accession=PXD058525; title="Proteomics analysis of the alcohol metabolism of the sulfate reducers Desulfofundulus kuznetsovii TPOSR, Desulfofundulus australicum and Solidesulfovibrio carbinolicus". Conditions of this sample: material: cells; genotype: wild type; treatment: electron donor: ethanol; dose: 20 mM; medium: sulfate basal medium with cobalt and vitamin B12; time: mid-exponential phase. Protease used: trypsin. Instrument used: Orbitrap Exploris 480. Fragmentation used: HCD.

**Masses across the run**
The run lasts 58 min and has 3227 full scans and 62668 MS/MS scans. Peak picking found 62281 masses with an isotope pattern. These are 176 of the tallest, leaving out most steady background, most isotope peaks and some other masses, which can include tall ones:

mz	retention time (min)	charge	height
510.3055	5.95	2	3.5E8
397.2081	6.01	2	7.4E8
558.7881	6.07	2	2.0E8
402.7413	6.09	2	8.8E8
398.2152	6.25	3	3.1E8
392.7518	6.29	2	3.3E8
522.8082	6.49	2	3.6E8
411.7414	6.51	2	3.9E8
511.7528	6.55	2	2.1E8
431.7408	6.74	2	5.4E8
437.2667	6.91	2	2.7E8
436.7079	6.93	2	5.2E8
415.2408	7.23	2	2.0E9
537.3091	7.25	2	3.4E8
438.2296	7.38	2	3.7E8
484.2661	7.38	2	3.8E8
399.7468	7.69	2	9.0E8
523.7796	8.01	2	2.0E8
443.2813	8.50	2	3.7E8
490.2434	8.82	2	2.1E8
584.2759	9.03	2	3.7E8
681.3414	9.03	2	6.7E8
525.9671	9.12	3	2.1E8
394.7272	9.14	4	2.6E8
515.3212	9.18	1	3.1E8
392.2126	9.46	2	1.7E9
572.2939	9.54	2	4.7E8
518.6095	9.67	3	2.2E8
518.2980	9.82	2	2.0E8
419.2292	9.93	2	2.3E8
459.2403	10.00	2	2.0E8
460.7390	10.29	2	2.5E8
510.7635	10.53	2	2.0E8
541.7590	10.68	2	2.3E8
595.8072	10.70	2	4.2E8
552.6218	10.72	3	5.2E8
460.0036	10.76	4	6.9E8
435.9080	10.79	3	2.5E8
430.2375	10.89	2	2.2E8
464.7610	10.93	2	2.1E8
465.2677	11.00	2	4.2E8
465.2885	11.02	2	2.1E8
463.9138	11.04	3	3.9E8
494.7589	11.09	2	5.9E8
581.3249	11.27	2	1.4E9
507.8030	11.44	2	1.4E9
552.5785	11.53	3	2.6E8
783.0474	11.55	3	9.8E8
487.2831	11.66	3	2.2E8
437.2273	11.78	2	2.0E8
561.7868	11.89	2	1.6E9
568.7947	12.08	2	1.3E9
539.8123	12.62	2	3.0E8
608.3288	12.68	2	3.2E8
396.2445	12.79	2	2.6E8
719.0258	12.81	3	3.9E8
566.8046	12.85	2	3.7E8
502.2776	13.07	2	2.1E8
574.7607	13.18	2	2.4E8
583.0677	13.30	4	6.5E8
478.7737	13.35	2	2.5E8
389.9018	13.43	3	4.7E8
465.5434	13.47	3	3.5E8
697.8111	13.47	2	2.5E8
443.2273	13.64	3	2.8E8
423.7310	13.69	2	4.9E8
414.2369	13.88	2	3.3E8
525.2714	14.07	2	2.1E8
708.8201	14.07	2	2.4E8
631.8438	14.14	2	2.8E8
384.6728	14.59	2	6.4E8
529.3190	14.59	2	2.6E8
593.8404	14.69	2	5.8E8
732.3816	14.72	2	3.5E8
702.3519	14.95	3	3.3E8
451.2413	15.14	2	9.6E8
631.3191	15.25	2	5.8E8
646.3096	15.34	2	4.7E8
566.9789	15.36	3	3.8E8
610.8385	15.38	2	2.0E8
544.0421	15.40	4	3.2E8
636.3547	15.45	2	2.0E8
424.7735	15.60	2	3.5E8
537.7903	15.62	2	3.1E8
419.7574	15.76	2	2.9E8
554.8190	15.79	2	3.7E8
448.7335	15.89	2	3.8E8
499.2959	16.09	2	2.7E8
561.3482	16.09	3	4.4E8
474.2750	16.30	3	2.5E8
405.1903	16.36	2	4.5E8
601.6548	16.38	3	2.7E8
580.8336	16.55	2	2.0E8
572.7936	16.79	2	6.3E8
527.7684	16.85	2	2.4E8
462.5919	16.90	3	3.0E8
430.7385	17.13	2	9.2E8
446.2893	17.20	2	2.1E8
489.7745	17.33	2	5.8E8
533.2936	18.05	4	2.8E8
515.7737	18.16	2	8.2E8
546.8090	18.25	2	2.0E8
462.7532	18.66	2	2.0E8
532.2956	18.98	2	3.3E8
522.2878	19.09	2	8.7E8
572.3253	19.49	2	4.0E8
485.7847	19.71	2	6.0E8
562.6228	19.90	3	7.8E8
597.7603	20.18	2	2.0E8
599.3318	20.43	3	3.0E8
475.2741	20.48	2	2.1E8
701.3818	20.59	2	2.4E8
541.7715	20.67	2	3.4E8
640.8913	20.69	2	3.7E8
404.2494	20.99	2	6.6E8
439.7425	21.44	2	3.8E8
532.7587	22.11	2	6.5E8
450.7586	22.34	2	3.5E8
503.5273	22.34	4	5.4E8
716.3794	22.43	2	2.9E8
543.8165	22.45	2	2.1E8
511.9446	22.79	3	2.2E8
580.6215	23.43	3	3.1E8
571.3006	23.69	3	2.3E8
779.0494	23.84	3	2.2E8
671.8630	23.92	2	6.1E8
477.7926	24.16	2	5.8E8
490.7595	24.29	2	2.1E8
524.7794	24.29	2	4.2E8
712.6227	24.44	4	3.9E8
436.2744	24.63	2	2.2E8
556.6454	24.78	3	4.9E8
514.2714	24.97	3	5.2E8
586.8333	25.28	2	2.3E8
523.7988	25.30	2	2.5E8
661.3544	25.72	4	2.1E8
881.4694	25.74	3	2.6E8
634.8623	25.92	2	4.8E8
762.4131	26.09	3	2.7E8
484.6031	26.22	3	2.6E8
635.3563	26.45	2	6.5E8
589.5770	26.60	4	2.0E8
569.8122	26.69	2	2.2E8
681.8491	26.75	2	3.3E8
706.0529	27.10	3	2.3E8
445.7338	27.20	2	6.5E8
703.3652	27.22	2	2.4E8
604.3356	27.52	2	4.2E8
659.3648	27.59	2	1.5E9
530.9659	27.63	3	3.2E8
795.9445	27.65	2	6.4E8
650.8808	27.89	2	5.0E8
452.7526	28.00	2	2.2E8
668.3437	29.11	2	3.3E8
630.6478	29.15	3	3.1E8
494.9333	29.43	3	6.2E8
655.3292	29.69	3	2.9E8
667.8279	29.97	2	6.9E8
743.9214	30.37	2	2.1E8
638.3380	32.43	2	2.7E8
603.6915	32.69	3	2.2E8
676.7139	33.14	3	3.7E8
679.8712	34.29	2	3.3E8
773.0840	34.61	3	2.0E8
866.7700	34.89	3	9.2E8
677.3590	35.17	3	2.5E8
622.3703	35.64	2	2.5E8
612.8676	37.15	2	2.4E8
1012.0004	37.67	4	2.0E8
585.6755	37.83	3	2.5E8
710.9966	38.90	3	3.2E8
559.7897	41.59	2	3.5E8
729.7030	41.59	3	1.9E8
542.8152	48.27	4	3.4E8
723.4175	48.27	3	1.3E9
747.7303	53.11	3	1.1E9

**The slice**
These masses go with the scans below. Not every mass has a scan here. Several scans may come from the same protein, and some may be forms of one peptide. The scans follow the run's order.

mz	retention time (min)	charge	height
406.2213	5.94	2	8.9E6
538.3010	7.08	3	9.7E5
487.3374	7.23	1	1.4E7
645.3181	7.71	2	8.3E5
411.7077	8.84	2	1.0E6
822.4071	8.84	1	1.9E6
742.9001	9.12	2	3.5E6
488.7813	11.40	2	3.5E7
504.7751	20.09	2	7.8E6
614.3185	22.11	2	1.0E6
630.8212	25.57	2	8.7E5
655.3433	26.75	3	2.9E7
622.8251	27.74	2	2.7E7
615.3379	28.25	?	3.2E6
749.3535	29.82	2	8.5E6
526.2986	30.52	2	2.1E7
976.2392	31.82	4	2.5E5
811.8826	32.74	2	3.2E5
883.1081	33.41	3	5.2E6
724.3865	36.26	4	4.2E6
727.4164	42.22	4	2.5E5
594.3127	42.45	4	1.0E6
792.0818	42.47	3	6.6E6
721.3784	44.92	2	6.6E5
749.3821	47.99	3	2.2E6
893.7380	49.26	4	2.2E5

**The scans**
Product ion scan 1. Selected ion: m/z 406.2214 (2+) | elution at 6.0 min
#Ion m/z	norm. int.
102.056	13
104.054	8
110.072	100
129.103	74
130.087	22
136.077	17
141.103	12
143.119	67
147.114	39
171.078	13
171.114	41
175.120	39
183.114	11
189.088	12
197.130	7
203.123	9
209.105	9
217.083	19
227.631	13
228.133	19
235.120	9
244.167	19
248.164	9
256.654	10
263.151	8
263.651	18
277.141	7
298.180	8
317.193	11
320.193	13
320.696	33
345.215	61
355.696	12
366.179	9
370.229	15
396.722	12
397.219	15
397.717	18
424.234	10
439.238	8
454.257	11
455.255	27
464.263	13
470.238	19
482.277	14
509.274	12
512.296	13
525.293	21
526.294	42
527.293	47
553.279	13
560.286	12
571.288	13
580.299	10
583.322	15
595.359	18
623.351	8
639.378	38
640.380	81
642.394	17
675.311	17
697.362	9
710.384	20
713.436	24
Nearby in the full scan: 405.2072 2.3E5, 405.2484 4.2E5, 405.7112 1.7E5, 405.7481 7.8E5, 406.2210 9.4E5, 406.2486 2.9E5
Identified fragments: 147.114 (y1), 248.164 (y2), 345.215 (y3), 482.277 (y4), 595.359 (y5), 298.180 (y5^2+), 710.384 (y6), 355.696 (y6^2+), 217.083 (b2), 129.103 (y1-H2O), 130.087 (y1-NH3), 464.263 (y4-H2O), 189.088 (a2), 397.219 (precursor-H2O^2+), 366.179 (DLH internal), 110.072 (imm H)
Call: TDLHPTK
Assignment confidence: 99%

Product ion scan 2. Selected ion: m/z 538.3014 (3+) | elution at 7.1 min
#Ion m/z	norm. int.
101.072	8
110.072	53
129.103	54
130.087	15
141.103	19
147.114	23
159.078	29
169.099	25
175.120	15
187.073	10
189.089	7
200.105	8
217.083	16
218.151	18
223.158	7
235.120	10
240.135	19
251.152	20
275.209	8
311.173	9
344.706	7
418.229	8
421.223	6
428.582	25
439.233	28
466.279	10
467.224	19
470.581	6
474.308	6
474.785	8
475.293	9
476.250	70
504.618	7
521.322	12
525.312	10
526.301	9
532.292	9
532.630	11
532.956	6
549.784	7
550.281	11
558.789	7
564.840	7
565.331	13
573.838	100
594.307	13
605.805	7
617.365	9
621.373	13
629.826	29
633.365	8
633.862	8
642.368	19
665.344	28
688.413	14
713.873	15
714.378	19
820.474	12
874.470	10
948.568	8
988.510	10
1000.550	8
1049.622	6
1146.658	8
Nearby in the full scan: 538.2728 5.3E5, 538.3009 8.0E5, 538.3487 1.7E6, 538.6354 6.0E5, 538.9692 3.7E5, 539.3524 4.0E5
Relative to scan 1, this peptide measures about 801.45 Da heavier. Recurring here: that scan's b2 and y1. Shifted by that mass: that scan's y2 to 1049.622 (y9 here), y3 to 1146.658 (y10 here).
Identified fragments: 147.114 (y1), 275.209 (y2), 474.308 (y4), 621.373 (y5), 820.474 (y7), 948.568 (y8), 474.785 (y8^2+), 1049.622 (y9), 525.312 (y9^2+), 1146.658 (y10), 573.838 (y10^2+), 642.368 (y11^2+), 428.582 (y11^3+), 504.618 (y13^3+), 217.083 (b2), 467.224 (b4), 129.103 (y1-H2O), 130.087 (y1-NH3), 466.279 (y8-NH3^2+), 564.840 (y10-H2O^2+), 565.331 (y10-NH3^2+), 633.365 (y11-H2O^2+), 633.862 (y11-NH3^2+), 189.089 (a2), 439.233 (a4), 532.292 (precursor-H2O^3+), 532.630 (precursor-NH3^3+), 526.301 (PTKAQ internal), 101.072 (imm Q), 110.072 (imm H)
Call: TDLHPTKAQFAQKK
Assignment confidence: 99%
Further peaks fit a co-eluting peptide: DAPAAAQNGEAAKAEAK (3+, m/z 538.27): 187.073 (b2), 218.151 (y2), 418.229 (y4), 617.365 (y6), 874.470 (y9), 988.510 (y10)

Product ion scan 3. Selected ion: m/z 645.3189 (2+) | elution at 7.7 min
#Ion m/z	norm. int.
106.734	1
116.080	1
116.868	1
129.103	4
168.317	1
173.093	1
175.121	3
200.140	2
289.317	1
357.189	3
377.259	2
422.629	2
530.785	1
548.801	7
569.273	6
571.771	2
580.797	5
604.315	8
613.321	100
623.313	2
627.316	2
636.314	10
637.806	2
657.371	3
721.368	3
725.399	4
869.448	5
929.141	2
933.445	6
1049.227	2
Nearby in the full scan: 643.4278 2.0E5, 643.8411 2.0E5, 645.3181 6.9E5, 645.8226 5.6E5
Identified fragments: 175.121 (y1), 721.368 (y7), 933.445 (y9), 580.797 (y11^2+), 357.189 (b3), 569.273 (b5), 657.371 (y7-CH4SO), 869.448 (y9-CH4SO), 548.801 (y11-CH4SO^2+), 173.093 (a2), 613.321 (precursor-CH4SO^2+), 636.314 (precursor-H2O^2+)
Call: EARPDAIM[Oxidation]GTGR
Assignment confidence: 90%

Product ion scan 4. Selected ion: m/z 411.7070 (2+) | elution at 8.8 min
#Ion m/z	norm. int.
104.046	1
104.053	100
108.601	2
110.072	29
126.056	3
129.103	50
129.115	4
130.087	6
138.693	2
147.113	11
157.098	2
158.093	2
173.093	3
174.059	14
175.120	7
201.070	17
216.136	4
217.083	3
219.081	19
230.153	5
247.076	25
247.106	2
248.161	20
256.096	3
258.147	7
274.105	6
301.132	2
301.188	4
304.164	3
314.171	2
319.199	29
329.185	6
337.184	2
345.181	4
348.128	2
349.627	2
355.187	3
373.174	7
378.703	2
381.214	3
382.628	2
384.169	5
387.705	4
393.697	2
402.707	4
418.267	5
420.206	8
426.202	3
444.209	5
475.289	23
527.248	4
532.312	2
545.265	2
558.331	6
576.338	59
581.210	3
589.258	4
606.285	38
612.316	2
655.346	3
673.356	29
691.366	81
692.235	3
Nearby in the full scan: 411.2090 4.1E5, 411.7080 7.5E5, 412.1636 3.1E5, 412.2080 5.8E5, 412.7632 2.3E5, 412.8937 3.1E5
Identified fragments: 147.113 (y1), 248.161 (y2), 319.199 (y3), 418.267 (y4), 475.289 (y5), 576.338 (y6), 691.366 (y7), 247.076 (b2), 348.128 (b3), 129.103 (y1-H2O), 130.087 (y1-NH3), 230.153 (y2-H2O), 301.188 (y3-H2O), 558.331 (y6-H2O), 673.356 (y7-H2O), 337.184 (y7-H2O^2+), 219.081 (a2), 157.098 (GV internal), 173.093 (AT internal), 217.083 (DT internal), 256.096 (DTG-H2O internal), 258.147 (TGV internal), 274.105 (DTG internal), 329.185 (TGVA internal), 373.174 (DTGV internal), 104.053 (imm M)
Call: MDTGVATK
Assignment confidence: 99%

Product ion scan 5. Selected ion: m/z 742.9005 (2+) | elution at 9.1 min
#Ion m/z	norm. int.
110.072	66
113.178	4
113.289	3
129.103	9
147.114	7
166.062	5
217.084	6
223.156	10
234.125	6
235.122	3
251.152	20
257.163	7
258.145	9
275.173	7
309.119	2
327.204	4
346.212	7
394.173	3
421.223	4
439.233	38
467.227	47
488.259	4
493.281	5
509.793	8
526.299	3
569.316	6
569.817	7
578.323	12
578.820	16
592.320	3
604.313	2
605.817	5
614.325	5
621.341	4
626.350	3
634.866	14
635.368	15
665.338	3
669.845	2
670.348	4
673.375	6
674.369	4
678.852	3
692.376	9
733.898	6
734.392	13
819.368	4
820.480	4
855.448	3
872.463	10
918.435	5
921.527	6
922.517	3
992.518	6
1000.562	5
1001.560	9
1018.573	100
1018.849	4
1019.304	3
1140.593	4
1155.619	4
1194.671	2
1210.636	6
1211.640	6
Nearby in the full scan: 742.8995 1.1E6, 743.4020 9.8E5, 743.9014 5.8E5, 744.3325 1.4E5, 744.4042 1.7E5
Against scan 2, the neutral mass is about 128.10 Da lighter. Shared peaks include scan 2's b2, b4 and y1. Moved by the same mass: scan 2's y4 to 346.212 (y3 here), y5 to 493.281 (y4 here), y7 to 692.376 (y6 here), y8 to 820.480 (y7 here), y9 to 921.527 (y8 here).
Identified fragments: 147.114 (y1), 275.173 (y2), 346.212 (y3), 493.281 (y4), 621.341 (y5), 692.376 (y6), 820.480 (y7), 921.527 (y8), 1018.573 (y9), 509.793 (y9^2+), 1155.619 (y10), 578.323 (y10^2+), 634.866 (y11^2+), 217.084 (b2), 467.227 (b4), 665.338 (b6), 992.518 (b9), 1210.636 (b11), 605.817 (b11^2+), 669.845 (b12^2+), 129.103 (y1-H2O), 257.163 (y2-H2O), 258.145 (y2-NH3), 604.313 (y5-NH3), 1000.562 (y9-H2O), 1001.560 (y9-NH3), 569.316 (y10-H2O^2+), 569.817 (y10-NH3^2+), 626.350 (y11-NH3^2+), 488.259 (b9-NH3^2+), 439.233 (a4), 733.898 (precursor-H2O^2+), 734.392 (precursor-NH3^2+), 223.156 (LH-CO internal), 235.122 (HP internal), 251.152 (LH internal), 327.204 (PTK internal), 526.299 (PTKAQ internal), 673.375 (PTKAQF internal), 110.072 (imm H), 578.820 (y10^2+ isotope), 635.368 (y11^2+ isotope), 1211.640 (b11 isotope)
Call: TDLHPTKAQFAQK
Assignment confidence: 99%

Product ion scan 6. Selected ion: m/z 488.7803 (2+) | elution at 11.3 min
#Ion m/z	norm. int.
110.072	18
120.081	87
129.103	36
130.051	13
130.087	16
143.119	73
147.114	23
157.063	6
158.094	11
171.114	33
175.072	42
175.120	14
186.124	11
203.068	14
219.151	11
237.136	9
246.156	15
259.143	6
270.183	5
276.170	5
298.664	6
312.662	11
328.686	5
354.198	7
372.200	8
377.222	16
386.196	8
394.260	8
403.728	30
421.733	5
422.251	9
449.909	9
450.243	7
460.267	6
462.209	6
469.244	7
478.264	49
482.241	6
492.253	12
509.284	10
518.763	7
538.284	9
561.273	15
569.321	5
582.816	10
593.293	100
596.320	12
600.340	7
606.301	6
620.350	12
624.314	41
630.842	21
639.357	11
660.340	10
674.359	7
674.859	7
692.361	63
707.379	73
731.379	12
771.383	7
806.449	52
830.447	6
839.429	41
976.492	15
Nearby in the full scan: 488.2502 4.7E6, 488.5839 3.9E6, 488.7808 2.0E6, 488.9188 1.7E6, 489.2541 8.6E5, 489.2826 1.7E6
Identified fragments: 147.114 (y1), 377.222 (y3), 492.253 (y4), 620.350 (y5), 707.379 (y6), 354.198 (y6^2+), 806.449 (y7), 403.728 (y7^2+), 460.267 (y8^2+), 171.114 (b2), 270.183 (b3), 600.340 (b6), 731.379 (b7), 830.447 (b8), 129.103 (y1-H2O), 130.087 (y1-NH3), 143.119 (a2)
Call: GLVSKDMVK
Assignment confidence: 99%
Further peaks fit a co-eluting peptide: DSGKVHFVDTTTR (3+, m/z 488.25): 175.120 (y1), 203.068 (b2), 276.170 (y2), 478.264 (y4), 593.293 (y5), 624.314 (b6), 692.361 (y6), 771.383 (b7), 839.429 (y7), 976.492 (y8)

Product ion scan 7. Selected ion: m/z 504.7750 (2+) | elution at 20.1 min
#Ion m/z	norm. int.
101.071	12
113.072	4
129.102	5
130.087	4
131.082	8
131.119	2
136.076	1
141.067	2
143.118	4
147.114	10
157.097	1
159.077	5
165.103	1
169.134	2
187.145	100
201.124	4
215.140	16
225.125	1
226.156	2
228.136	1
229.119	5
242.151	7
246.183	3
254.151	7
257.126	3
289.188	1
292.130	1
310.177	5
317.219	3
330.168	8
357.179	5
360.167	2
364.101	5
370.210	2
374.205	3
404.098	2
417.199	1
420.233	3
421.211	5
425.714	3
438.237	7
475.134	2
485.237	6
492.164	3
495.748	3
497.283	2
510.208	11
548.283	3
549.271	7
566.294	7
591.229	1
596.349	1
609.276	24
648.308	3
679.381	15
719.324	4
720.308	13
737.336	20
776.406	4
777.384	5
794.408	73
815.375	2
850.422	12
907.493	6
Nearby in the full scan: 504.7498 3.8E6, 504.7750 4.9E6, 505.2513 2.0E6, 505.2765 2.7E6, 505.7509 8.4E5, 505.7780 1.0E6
Identified fragments: 147.114 (y1), 310.177 (y2), 438.237 (y3), 566.294 (y4), 679.381 (y5), 794.408 (y6), 907.493 (y7), 215.140 (b2), 330.168 (b3), 129.102 (y1-H2O), 130.087 (y1-NH3), 421.211 (y3-NH3), 548.283 (y4-H2O), 549.271 (y4-NH3), 777.384 (y6-NH3), 187.145 (a2), 201.124 (LD-CO internal), 229.119 (LD internal), 242.151 (LQ internal), 257.126 (QQ internal), 292.130 (QY internal), 357.179 (DLQ internal), 370.210 (LQQ internal), 485.237 (DLQQ internal), 101.071 (imm Q), 136.076 (imm Y)
Call: TLDLQQYK
Assignment confidence: 99%

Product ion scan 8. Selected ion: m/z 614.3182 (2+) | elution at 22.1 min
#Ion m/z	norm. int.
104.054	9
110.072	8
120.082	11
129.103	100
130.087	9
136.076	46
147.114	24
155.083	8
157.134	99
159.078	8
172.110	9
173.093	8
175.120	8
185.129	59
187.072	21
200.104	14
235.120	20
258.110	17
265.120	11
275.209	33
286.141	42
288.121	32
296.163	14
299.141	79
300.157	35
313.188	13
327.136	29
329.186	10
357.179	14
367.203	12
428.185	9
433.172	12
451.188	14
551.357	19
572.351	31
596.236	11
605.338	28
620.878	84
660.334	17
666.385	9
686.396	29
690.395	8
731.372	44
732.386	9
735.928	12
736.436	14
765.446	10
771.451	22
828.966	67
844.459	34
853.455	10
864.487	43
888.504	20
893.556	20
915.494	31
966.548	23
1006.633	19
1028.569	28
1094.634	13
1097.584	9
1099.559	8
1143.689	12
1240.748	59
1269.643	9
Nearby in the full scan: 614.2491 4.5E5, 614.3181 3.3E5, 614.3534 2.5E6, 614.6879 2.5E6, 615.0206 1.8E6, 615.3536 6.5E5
Identified fragments: none
Call: no peptide assigned
Several fragments fit a peptide of similar m/z: LADAVMPHLKVDYIKK (3+, m/z 614.35): 147.114 (y1), 185.129 (b2), 275.209 (y2), 300.157 (b3), 551.357 (y4), 666.385 (y5), 765.446 (y6), 1006.633 (y8), 1143.689 (y9), 1240.748 (y10)

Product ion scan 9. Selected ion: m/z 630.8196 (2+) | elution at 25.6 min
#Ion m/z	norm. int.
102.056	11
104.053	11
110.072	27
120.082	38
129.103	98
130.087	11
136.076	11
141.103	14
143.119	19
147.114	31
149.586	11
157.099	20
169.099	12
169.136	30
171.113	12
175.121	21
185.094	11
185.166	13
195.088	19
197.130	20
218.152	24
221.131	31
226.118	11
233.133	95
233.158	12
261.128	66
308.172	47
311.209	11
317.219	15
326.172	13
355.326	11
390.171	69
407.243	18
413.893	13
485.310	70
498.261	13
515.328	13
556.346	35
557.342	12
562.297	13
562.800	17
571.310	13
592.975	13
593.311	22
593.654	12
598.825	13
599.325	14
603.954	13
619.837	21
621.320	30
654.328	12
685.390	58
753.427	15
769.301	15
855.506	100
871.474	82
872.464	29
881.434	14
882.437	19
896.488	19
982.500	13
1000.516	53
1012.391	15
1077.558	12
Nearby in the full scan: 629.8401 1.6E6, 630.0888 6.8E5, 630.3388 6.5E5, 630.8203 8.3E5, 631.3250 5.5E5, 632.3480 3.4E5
Identified fragments: 147.114 (y1), 218.152 (y2), 317.219 (y3), 485.310 (y5), 556.346 (y6), 685.390 (y7), 871.474 (y8), 1000.516 (y9), 261.128 (b2), 390.171 (b3), 129.103 (y1-H2O), 130.087 (y1-NH3), 982.500 (y9-H2O), 197.130 (b2-CH4SO), 326.172 (b3-CH4SO), 233.133 (a2), 598.825 (precursor-CH4SO^2+), 102.056 (imm E), 104.053 (imm M), 599.325 (precursor-CH4SO^2+ isotope)
Call: M[Oxidation]LEWEAPAVAK
Assignment confidence: 99%

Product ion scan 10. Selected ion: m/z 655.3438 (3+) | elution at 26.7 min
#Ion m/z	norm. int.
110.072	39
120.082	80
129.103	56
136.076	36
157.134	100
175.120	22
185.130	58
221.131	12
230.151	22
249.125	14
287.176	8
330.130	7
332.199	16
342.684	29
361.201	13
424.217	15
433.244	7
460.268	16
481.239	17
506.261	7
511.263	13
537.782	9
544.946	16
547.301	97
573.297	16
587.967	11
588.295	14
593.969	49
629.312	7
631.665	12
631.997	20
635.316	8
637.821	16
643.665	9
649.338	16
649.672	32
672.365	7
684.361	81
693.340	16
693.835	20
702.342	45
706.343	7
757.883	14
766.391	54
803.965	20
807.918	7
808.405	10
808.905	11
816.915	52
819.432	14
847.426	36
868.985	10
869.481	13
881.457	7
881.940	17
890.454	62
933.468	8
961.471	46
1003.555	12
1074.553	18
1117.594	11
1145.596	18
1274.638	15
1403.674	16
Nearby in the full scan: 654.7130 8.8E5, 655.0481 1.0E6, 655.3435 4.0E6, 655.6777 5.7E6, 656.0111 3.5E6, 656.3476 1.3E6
Identified fragments: 175.120 (y1), 361.201 (y2), 460.268 (y3), 547.301 (y4), 684.361 (y5), 342.684 (y5^2+), 847.426 (y6), 424.217 (y6^2+), 961.471 (y7), 481.239 (y7^2+), 1074.553 (y8), 537.782 (y8^2+), 1145.596 (y9), 573.297 (y9^2+), 1274.638 (y10), 637.821 (y10^2+), 1403.674 (y11), 702.342 (y11^2+), 766.391 (y12^2+), 816.915 (y13^2+), 544.946 (y13^3+), 593.969 (y14^3+), 631.665 (y15^3+), 185.130 (b2), 332.199 (b3), 433.244 (b4), 819.432 (b7), 1003.555 (b9), 1117.594 (b10), 629.312 (y10-NH3^2+), 693.340 (y11-H2O^2+), 693.835 (y11-NH3^2+), 757.883 (y12-NH3^2+), 808.405 (y13-NH3^2+), 881.940 (y14-NH3^2+), 157.134 (a2), 649.338 (precursor-H2O^3+), 649.672 (precursor-NH3^3+), 221.131 (FT-CO internal), 230.151 (TK internal), 249.125 (FT internal), 330.130 (EEA internal), 506.261 (FTKE internal), 110.072 (imm H), 120.082 (imm F), 136.076 (imm Y), 631.997 (y15^3+ isotope), 808.905 (y13-NH3^2+ isotope)
Call: ALFTKEEALNYHSVWR
Assignment confidence: 99%

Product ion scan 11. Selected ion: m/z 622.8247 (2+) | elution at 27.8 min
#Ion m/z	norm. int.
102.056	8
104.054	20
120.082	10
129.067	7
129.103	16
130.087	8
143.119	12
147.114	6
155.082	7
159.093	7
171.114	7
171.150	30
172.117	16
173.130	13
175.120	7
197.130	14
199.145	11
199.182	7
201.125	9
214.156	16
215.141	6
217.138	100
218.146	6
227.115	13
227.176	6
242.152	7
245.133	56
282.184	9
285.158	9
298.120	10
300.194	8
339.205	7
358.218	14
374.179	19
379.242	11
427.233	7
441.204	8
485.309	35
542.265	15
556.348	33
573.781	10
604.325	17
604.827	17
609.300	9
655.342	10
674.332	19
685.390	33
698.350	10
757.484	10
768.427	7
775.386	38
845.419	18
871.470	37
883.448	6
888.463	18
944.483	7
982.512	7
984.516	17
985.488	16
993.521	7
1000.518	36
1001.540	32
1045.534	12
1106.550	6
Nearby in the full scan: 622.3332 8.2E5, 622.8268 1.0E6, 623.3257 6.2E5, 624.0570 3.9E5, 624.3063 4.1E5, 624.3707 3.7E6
Against scan 9, the neutral mass is about 15.99 Da lighter. Shared peaks include scan 9's y1, y2, y5, y6, y7, y8 and y9. Moved by the same mass: scan 9's b2 to 245.133, b3 to 374.179.
Identified fragments: 147.114 (y1), 218.146 (y2), 485.309 (y5), 556.348 (y6), 685.390 (y7), 871.470 (y8), 1000.518 (y9), 245.133 (b2), 374.179 (b3), 129.103 (y1-H2O), 130.087 (y1-NH3), 201.125 (y2-NH3), 300.194 (y3-NH3), 427.233 (y8-H2O^2+), 982.512 (y9-H2O), 217.138 (a2), 143.119 (AV-CO internal), 171.114 (AV internal), 242.152 (AVA internal), 339.205 (APAV internal), 102.056 (imm E), 104.054 (imm M), 159.093 (imm W)
Call: MLEWEAPAVAK
Assignment confidence: 99%
Further peaks fit a co-eluting peptide: MLLITGPNMAGK (2+, m/z 623.34): 358.218 (b3), 674.332 (y7), 775.386 (y8), 888.463 (y9)

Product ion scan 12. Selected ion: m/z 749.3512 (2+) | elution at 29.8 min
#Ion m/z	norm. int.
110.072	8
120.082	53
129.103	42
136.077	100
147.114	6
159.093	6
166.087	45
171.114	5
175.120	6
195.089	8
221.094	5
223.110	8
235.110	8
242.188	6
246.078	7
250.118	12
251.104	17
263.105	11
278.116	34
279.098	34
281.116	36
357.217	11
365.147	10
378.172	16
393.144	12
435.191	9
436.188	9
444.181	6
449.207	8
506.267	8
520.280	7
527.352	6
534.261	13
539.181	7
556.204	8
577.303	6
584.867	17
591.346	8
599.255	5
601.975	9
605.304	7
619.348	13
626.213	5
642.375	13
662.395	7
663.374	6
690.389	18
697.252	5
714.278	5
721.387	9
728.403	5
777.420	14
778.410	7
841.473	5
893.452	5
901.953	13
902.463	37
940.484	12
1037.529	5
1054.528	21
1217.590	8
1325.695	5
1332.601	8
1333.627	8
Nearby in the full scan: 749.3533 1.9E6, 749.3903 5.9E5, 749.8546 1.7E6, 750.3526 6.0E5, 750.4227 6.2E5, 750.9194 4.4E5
Identified fragments: 166.087 (y1), 281.116 (y2), 444.181 (y3), 242.188 (b2), 357.217 (b3), 520.280 (b4), 619.348 (b5), 690.389 (b6), 777.420 (b7), 940.484 (b8), 1054.528 (b9), 1217.590 (b10), 263.105 (y2-H2O), 662.395 (a6), 171.114 (VA internal), 223.110 (SY-CO internal), 250.118 (YN-CO internal), 251.104 (SY internal), 278.116 (YN internal), 279.098 (DY internal), 365.147 (SYN internal), 378.172 (DYV internal), 393.144 (NYD internal), 436.188 (ASYN internal), 449.207 (DYVA internal), 506.267 (KDYV internal), 556.204 (YNYD internal), 120.082 (imm F), 136.077 (imm Y)
Call: IKDYVASYNYDF
Assignment confidence: 99%

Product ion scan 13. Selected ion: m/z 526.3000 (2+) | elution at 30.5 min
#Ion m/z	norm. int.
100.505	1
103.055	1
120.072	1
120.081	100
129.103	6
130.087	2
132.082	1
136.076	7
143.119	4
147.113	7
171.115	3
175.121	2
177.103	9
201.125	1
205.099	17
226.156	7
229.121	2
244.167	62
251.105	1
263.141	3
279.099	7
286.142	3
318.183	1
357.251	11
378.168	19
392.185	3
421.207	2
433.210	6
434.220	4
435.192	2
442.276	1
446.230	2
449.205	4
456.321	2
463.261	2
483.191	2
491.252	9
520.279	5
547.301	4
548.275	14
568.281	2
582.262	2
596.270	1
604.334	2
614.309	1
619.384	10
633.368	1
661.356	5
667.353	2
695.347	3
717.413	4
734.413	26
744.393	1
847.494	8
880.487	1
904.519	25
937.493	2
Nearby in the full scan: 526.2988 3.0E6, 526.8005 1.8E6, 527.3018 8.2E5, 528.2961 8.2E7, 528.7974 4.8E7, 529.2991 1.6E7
Identified fragments: 147.113 (y1), 244.167 (y2), 357.251 (y3), 456.321 (y4), 619.384 (y5), 734.413 (y6), 847.494 (y7), 904.519 (y8), 205.099 (b2), 318.183 (b3), 433.210 (b4), 596.270 (b5), 695.347 (b6), 129.103 (y1-H2O), 130.087 (y1-NH3), 226.156 (y2-H2O), 177.103 (a2), 568.281 (a5), 667.353 (a6), 201.125 (ID-CO internal), 229.121 (ID internal), 251.105 (DY-CO internal), 263.141 (YV internal), 279.099 (DY internal), 286.142 (GID internal), 378.168 (DYV internal), 392.185 (IDY internal), 449.205 (GIDY internal), 491.252 (IDYV internal), 120.081 (imm F), 136.076 (imm Y)
Call: FGIDYVIPK
Assignment confidence: 99%
Further peaks fit a co-eluting peptide: LGYGILGMAR (2+, m/z 525.80): 171.115 (b2), 175.121 (y1), 434.220 (y4), 547.301 (y5), 717.413 (y7), 937.493 (y9)

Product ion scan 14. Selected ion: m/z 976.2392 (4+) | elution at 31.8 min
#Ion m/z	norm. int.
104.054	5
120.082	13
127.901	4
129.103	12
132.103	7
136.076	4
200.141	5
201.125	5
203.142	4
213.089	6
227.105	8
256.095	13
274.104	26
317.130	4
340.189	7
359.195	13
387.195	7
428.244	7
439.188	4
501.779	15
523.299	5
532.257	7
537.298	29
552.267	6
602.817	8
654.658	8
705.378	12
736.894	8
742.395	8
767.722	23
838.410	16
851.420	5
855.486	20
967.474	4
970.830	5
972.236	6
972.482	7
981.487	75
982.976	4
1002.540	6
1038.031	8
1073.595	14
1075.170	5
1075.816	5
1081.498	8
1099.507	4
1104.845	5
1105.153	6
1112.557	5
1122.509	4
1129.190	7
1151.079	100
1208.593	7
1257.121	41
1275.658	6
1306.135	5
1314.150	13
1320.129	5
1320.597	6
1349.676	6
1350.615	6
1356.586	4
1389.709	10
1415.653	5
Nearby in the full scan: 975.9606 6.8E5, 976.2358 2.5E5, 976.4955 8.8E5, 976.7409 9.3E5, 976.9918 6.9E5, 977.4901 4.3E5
Identified fragments: 705.378 (y7), 736.894 (y14^2+), 851.420 (y16^2+), 981.487 (y18^2+), 654.658 (y18^3+), 1038.031 (y19^2+), 1151.079 (y21^2+), 767.722 (y21^3+), 1208.593 (y22^2+), 1257.121 (y23^2+), 838.410 (y23^3+), 1314.150 (y24^2+), 1349.676 (y25^2+), 967.474 (y27^3+), 532.257 (b5), 742.395 (b7), 855.486 (b8), 428.244 (b8^2+), 1002.540 (b9), 501.779 (b9^2+), 1073.595 (b10), 537.298 (b10^2+), 602.817 (b11^2+), 1275.658 (b12), 1389.709 (b13), 972.482 (y18-H2O^2+), 1306.135 (b24-H2O^2+), 200.141 (AK internal), 213.089 (PD internal), 227.105 (PE internal), 317.130 (MAN internal), 340.189 (PEI internal), 439.188 (PDPE internal), 552.267 (PDPEI internal), 104.054 (imm M), 120.082 (imm F), 136.076 (imm Y)
Call: SMAKNPIIFAMANPDPEIPYNDAKEARPDAIMGTGR
Assignment confidence: 90%

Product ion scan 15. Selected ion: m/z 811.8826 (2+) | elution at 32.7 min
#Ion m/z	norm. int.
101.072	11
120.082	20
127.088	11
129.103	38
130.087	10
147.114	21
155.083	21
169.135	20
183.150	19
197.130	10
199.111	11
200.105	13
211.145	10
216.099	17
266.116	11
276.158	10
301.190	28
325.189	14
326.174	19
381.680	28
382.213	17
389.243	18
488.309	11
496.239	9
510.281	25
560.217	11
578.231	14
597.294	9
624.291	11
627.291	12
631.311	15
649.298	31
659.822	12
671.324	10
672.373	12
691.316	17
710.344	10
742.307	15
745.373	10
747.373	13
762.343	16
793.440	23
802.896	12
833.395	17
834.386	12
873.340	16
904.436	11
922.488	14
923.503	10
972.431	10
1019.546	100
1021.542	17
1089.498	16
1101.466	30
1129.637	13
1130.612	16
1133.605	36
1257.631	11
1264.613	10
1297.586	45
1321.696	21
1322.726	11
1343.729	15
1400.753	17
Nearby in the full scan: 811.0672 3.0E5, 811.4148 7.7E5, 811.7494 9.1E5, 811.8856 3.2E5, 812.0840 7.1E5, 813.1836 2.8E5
Identified fragments: 147.114 (y1), 276.158 (y2), 496.239 (y4), 627.291 (y5), 742.307 (y6), 873.340 (y7), 972.431 (y8), 1101.466 (y9), 1297.586 (y11), 649.298 (y11^2+), 747.373 (y13^2+), 326.174 (b3), 129.103 (y1-H2O), 130.087 (y1-NH3), 199.111 (a2)
Call: EPVPVEVMDMYGEK
Assignment confidence: 99%

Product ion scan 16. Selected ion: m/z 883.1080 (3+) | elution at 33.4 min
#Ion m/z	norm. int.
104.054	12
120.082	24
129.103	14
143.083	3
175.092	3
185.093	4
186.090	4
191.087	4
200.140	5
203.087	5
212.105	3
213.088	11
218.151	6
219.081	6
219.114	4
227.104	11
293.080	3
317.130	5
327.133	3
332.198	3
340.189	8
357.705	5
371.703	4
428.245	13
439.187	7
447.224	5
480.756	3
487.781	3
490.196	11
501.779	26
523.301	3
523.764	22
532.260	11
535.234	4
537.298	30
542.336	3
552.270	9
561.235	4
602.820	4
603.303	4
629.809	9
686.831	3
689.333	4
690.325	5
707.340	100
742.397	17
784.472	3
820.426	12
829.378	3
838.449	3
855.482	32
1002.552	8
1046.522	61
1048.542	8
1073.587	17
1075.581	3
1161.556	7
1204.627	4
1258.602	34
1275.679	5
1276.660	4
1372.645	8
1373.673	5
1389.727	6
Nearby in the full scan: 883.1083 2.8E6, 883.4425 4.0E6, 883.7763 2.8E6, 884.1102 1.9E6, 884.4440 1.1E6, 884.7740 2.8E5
Against scan 14, this peptide measures about 1254.63 Da lighter. The peaks in common include scan 14's b8^2+, b9, b9^2+, b10, b10^2+, b11^2+, b12 and b13. Moved by the same mass, divided by the ion's charge: scan 14's y21^2+ to 523.764 (y9^2+ here), y23^2+ to 629.809 (y11^2+ here), y24^2+ to 686.831 (y12^2+ here).
Identified fragments: 218.151 (y2), 447.224 (y4), 707.340 (y6), 820.426 (y7), 1046.522 (y9), 523.764 (y9^2+), 1161.556 (y10), 1258.602 (y11), 629.809 (y11^2+), 1372.645 (y12), 686.831 (y12^2+), 219.081 (b2), 532.260 (b5), 742.397 (b7), 371.703 (b7^2+), 855.482 (b8), 428.245 (b8^2+), 1002.552 (b9), 501.779 (b9^2+), 1073.587 (b10), 537.298 (b10^2+), 1204.627 (b11), 602.820 (b11^2+), 1275.679 (b12), 1389.727 (b13), 129.103 (y1-H2O), 200.140 (y2-H2O), 689.333 (y6-H2O), 838.449 (b8-NH3), 191.087 (a2), 175.092 (MA-CO internal), 185.093 (PD-CO internal), 186.090 (AN internal), 203.087 (MA internal), 212.105 (NP internal), 213.088 (PD internal), 219.114 (FA internal), 227.104 (PE internal), 317.130 (MAN internal), 327.133 (NPD internal), 332.198 (IFA internal), 340.189 (PEI internal), 439.187 (PDPE internal), 490.196 (PYND internal), 542.336 (PIIFA internal), 552.270 (PDPEI internal), 561.235 (PYNDA internal), 104.054 (imm M), 120.082 (imm F)
Call: SMAKNPIIFAMANPDPEIPYNDAK
Assignment confidence: 99%

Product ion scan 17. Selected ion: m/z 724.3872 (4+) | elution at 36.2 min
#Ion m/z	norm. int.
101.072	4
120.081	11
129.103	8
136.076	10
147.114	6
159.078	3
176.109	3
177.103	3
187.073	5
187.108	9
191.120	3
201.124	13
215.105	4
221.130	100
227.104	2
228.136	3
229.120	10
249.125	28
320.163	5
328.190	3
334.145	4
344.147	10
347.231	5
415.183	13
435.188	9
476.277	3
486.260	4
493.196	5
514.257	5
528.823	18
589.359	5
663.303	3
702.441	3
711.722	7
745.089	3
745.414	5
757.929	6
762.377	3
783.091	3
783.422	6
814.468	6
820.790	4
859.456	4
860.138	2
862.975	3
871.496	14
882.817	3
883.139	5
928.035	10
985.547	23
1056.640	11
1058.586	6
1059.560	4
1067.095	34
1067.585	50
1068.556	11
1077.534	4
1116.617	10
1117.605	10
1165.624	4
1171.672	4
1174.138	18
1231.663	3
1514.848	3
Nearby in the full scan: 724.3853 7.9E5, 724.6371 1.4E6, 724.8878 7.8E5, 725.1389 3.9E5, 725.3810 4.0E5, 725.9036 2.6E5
Identified fragments: 147.114 (y1), 347.231 (y3), 476.277 (y4), 589.359 (y5), 702.441 (y6), 1056.640 (y9), 528.823 (y9^2+), 1171.672 (y10), 1514.848 (y13), 757.929 (y13^2+), 814.468 (y14^2+), 871.496 (y15^2+), 928.035 (y16^2+), 985.547 (y17^2+), 1067.095 (y18^2+), 711.722 (y18^3+), 1116.617 (y19^2+), 1174.138 (y20^2+), 783.091 (y20^3+), 820.790 (y21^3+), 882.817 (y23^3+), 249.125 (b2), 320.163 (b3), 435.188 (b4), 663.303 (b6), 762.377 (b7), 129.103 (y1-H2O), 862.975 (y15-NH3^2+), 1058.586 (y18-NH3^2+), 1165.624 (y20-NH3^2+), 221.130 (a2), 159.078 (AD-CO internal), 187.073 (AD internal), 187.108 (DV-CO internal), 201.124 (TV internal), 215.105 (DV internal), 227.104 (PE internal), 228.136 (IN internal), 229.120 (DI internal), 328.190 (IDV internal), 334.145 (FAD internal), 344.147 (DID internal), 415.183 (ADID internal), 493.196 (DVYD internal), 120.081 (imm F), 136.076 (imm Y), 783.422 (y20^3+ isotope)
Call: TFADIDVYDINLNTKDPEKIIETVK
Assignment confidence: 99%

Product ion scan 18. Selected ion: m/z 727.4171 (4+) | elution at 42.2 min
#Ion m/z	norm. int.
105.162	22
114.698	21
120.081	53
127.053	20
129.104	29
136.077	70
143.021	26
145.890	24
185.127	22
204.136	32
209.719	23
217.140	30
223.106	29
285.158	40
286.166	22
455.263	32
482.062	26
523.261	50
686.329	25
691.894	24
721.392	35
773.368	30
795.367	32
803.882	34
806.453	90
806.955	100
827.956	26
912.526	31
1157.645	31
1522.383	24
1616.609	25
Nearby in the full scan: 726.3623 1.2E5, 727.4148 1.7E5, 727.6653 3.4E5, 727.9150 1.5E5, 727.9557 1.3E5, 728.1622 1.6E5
Identified fragments: 204.136 (y2), 1157.645 (y12), 721.392 (y15^2+), 806.453 (y17^2+), 912.526 (y19^2+), 285.158 (b3), 455.263 (b5), 129.104 (y1-H2O), 806.955 (y17^2+ isotope)
Call: GNLVAVVSNGTAVLGLGNIGALAGKPVMEGK
Assignment confidence: 60%

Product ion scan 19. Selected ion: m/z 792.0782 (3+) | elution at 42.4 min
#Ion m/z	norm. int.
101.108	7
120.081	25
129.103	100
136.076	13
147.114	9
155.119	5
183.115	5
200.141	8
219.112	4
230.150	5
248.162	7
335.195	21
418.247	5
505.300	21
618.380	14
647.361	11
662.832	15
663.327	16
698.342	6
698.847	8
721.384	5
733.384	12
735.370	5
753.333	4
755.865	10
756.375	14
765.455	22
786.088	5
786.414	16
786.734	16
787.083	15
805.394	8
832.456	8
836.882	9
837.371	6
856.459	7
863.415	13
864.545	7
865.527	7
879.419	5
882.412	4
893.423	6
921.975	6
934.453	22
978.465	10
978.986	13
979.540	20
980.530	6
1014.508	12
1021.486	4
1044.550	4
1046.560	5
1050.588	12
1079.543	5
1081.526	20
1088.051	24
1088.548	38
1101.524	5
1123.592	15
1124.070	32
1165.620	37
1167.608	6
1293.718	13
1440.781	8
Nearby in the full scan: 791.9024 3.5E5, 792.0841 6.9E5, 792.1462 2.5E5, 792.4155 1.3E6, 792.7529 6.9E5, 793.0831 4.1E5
Identified fragments: 147.114 (y1), 248.162 (y2), 335.195 (y3), 505.300 (y5), 618.380 (y6), 765.455 (y7), 979.540 (y9), 1050.588 (y10), 1165.620 (y11), 1293.718 (y12), 647.361 (y12^2+), 1440.781 (y13), 856.459 (y16^2+), 921.975 (y17^2+), 978.986 (y18^2+), 1014.508 (y19^2+), 1088.051 (y20^2+), 200.141 (b2), 418.247 (b4), 663.327 (b6), 863.415 (b8), 934.453 (b9), 1081.526 (b10), 662.832 (b12^2+), 698.342 (b13^2+), 755.865 (b14^2+), 805.394 (b15^2+), 129.103 (y1-H2O), 230.150 (y2-H2O), 1079.543 (y20-NH3^2+), 183.115 (b2-NH3), 101.108 (a1), 786.088 (precursor-H2O^3+), 786.414 (precursor-NH3^3+), 219.112 (AF internal), 120.081 (imm F), 698.847 (b13^2+ isotope), 1088.548 (y20^2+ isotope)
Call: KAFANMAEAFKDADVFLGLSTK
Assignment confidence: 99%

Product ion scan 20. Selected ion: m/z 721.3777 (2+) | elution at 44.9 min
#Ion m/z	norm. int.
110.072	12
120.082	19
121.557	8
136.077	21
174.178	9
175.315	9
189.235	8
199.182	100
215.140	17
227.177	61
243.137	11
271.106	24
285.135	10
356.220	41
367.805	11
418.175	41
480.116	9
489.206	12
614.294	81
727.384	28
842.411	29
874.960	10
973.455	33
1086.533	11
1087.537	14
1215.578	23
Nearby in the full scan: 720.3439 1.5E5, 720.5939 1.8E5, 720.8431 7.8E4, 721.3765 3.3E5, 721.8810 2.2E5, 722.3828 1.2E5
Identified fragments: 271.106 (y2), 418.175 (y3), 614.294 (y5), 727.384 (y6), 842.411 (y7), 973.455 (y8), 1086.533 (y9), 1215.578 (y10), 227.177 (b2), 356.220 (b3), 199.182 (a2), 215.140 (IE-CO internal), 243.137 (IE internal), 285.135 (FH internal), 489.206 (EIMD internal), 110.072 (imm H), 120.082 (imm F), 1087.537 (y9 isotope)
Call: LIEIMDIPVFHD
Assignment confidence: 99%

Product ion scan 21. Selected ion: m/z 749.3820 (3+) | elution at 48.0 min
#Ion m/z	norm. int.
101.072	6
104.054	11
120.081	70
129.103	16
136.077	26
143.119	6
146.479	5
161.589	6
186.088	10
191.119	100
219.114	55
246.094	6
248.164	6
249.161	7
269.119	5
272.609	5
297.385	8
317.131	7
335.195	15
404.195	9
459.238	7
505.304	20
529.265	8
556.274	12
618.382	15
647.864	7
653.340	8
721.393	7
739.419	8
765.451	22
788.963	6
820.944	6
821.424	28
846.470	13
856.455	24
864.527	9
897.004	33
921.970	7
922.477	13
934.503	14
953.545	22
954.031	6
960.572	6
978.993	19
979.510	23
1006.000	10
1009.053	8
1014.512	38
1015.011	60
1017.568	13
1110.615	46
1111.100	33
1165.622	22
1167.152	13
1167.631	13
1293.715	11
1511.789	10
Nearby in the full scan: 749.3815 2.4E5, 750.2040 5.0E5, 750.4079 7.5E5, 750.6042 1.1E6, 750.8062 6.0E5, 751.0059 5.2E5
Against scan 19, this peptide measures about 128.09 Da lighter. The peaks in common include that scan's y6, y7, y11, y12, y16^2+, y17^2+, y18^2+ and y19^2+.
Identified fragments: 248.164 (y2), 335.195 (y3), 505.304 (y5), 618.382 (y6), 765.451 (y7), 864.527 (y8), 1165.622 (y11), 1293.715 (y12), 1511.789 (y14), 820.944 (y15^2+), 856.455 (y16^2+), 921.970 (y17^2+), 978.993 (y18^2+), 1014.512 (y19^2+), 219.114 (b2), 404.195 (b4), 129.103 (y1-H2O), 1006.000 (y19-NH3^2+), 191.119 (a2), 186.088 (AN internal), 246.094 (NM internal), 317.131 (ANM internal), 104.054 (imm M), 120.081 (imm F), 922.477 (y17^2+ isotope), 1015.011 (y19^2+ isotope)
Call: AFANMAEAFKDADVFLGLSTK
Assignment confidence: 99%

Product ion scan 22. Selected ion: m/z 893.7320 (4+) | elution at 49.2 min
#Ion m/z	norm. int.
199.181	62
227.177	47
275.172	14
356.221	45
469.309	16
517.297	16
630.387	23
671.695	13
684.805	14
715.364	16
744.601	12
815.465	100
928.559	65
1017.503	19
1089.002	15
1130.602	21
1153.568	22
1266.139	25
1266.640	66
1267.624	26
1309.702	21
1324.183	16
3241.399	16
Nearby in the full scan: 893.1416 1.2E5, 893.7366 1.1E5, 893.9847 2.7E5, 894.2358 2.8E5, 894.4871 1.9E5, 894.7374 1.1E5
Identified fragments: 275.172 (y3), 517.297 (y5), 630.387 (y6), 815.465 (y8), 928.559 (y9), 1324.183 (y26^2+), 227.177 (b2), 356.221 (b3), 469.309 (b4), 715.364 (b6), 1266.139 (b24^2+), 199.181 (a2), 1266.640 (b24^2+ isotope)
Call: LIEIMDIPVFHDDQHGTAIISGAGIINALEIAGK
Assignment confidence: 90%

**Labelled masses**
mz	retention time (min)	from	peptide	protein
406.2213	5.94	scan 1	TDLHPTK	Malate dehydrogenase (A0A4P6HIF0)
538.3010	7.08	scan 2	TDLHPTKAQFAQKK	Malate dehydrogenase (A0A4P6HIF0)
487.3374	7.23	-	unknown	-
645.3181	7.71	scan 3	EARPDAIM[Oxidation]GTGR	Malate dehydrogenase (A0A4P6HIF0)
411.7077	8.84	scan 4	MDTGVATK	Malate dehydrogenase (A0A4P6HIF0)
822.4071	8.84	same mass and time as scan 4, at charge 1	MDTGVATK	Malate dehydrogenase (A0A4P6HIF0)
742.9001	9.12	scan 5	TDLHPTKAQFAQK	Malate dehydrogenase (A0A4P6HIF0)
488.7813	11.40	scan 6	GLVSKDMVK	Malate dehydrogenase (A0A4P6HIF0)
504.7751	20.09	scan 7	TLDLQQYK	Malate dehydrogenase (A0A4P6HIF0)
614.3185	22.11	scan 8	unknown	-
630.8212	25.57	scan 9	M[Oxidation]LEWEAPAVAK	Malate dehydrogenase (A0A4P6HIF0)
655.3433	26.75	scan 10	ALFTKEEALNYHSVWR	Malate dehydrogenase (A0A4P6HIF0)
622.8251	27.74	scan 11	MLEWEAPAVAK	Malate dehydrogenase (A0A4P6HIF0)
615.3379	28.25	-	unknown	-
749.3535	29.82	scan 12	IKDYVASYNYDF	Malate dehydrogenase (A0A4P6HIF0)
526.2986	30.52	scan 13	FGIDYVIPK	Malate dehydrogenase (A0A4P6HIF0)
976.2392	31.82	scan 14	SMAKNPIIFAMANPDPEIPYNDAKEARPDAIMGTGR	Malate dehydrogenase (A0A4P6HIF0)
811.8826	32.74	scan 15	EPVPVEVMDMYGEK	Malate dehydrogenase (A0A4P6HIF0)
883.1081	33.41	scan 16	SMAKNPIIFAMANPDPEIPYNDAK	Malate dehydrogenase (A0A4P6HIF0)
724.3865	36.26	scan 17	TFADIDVYDINLNTKDPEKIIETVK	Malate dehydrogenase (A0A4P6HIF0)
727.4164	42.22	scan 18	GNLVAVVSNGTAVLGLGNIGALAGKPVMEGK (uncertain)	Malate dehydrogenase (A0A4P6HIF0), if the peptide is right
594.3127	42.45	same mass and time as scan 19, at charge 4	KAFANMAEAFKDADVFLGLSTK	Malate dehydrogenase (A0A4P6HIF0)
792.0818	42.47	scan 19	KAFANMAEAFKDADVFLGLSTK	Malate dehydrogenase (A0A4P6HIF0)
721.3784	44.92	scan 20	LIEIMDIPVFHD	Malate dehydrogenase (A0A4P6HIF0)
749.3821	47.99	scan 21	AFANMAEAFKDADVFLGLSTK	Malate dehydrogenase (A0A4P6HIF0)
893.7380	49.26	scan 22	LIEIMDIPVFHDDQHGTAIISGAGIINALEIAGK	Malate dehydrogenase (A0A4P6HIF0)

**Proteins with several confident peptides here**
- Scans 1, 2, 3, 4, 5, 6, 7, 9, 10, 11, 12, 13, 14, 15, 16, 17, 19, 20, 21 and 22: 19 peptides of Malate dehydrogenase (C3Y92_04735, A0A4P6HIF0, Solidesulfovibrio carbinolicus). These scans cover residues 2-17, 100-124, 150-183, 230-309, 355-368, 372-380, 386-396, 399-414 and 428-439 of its 439 residues. Scan 18 may belong here too.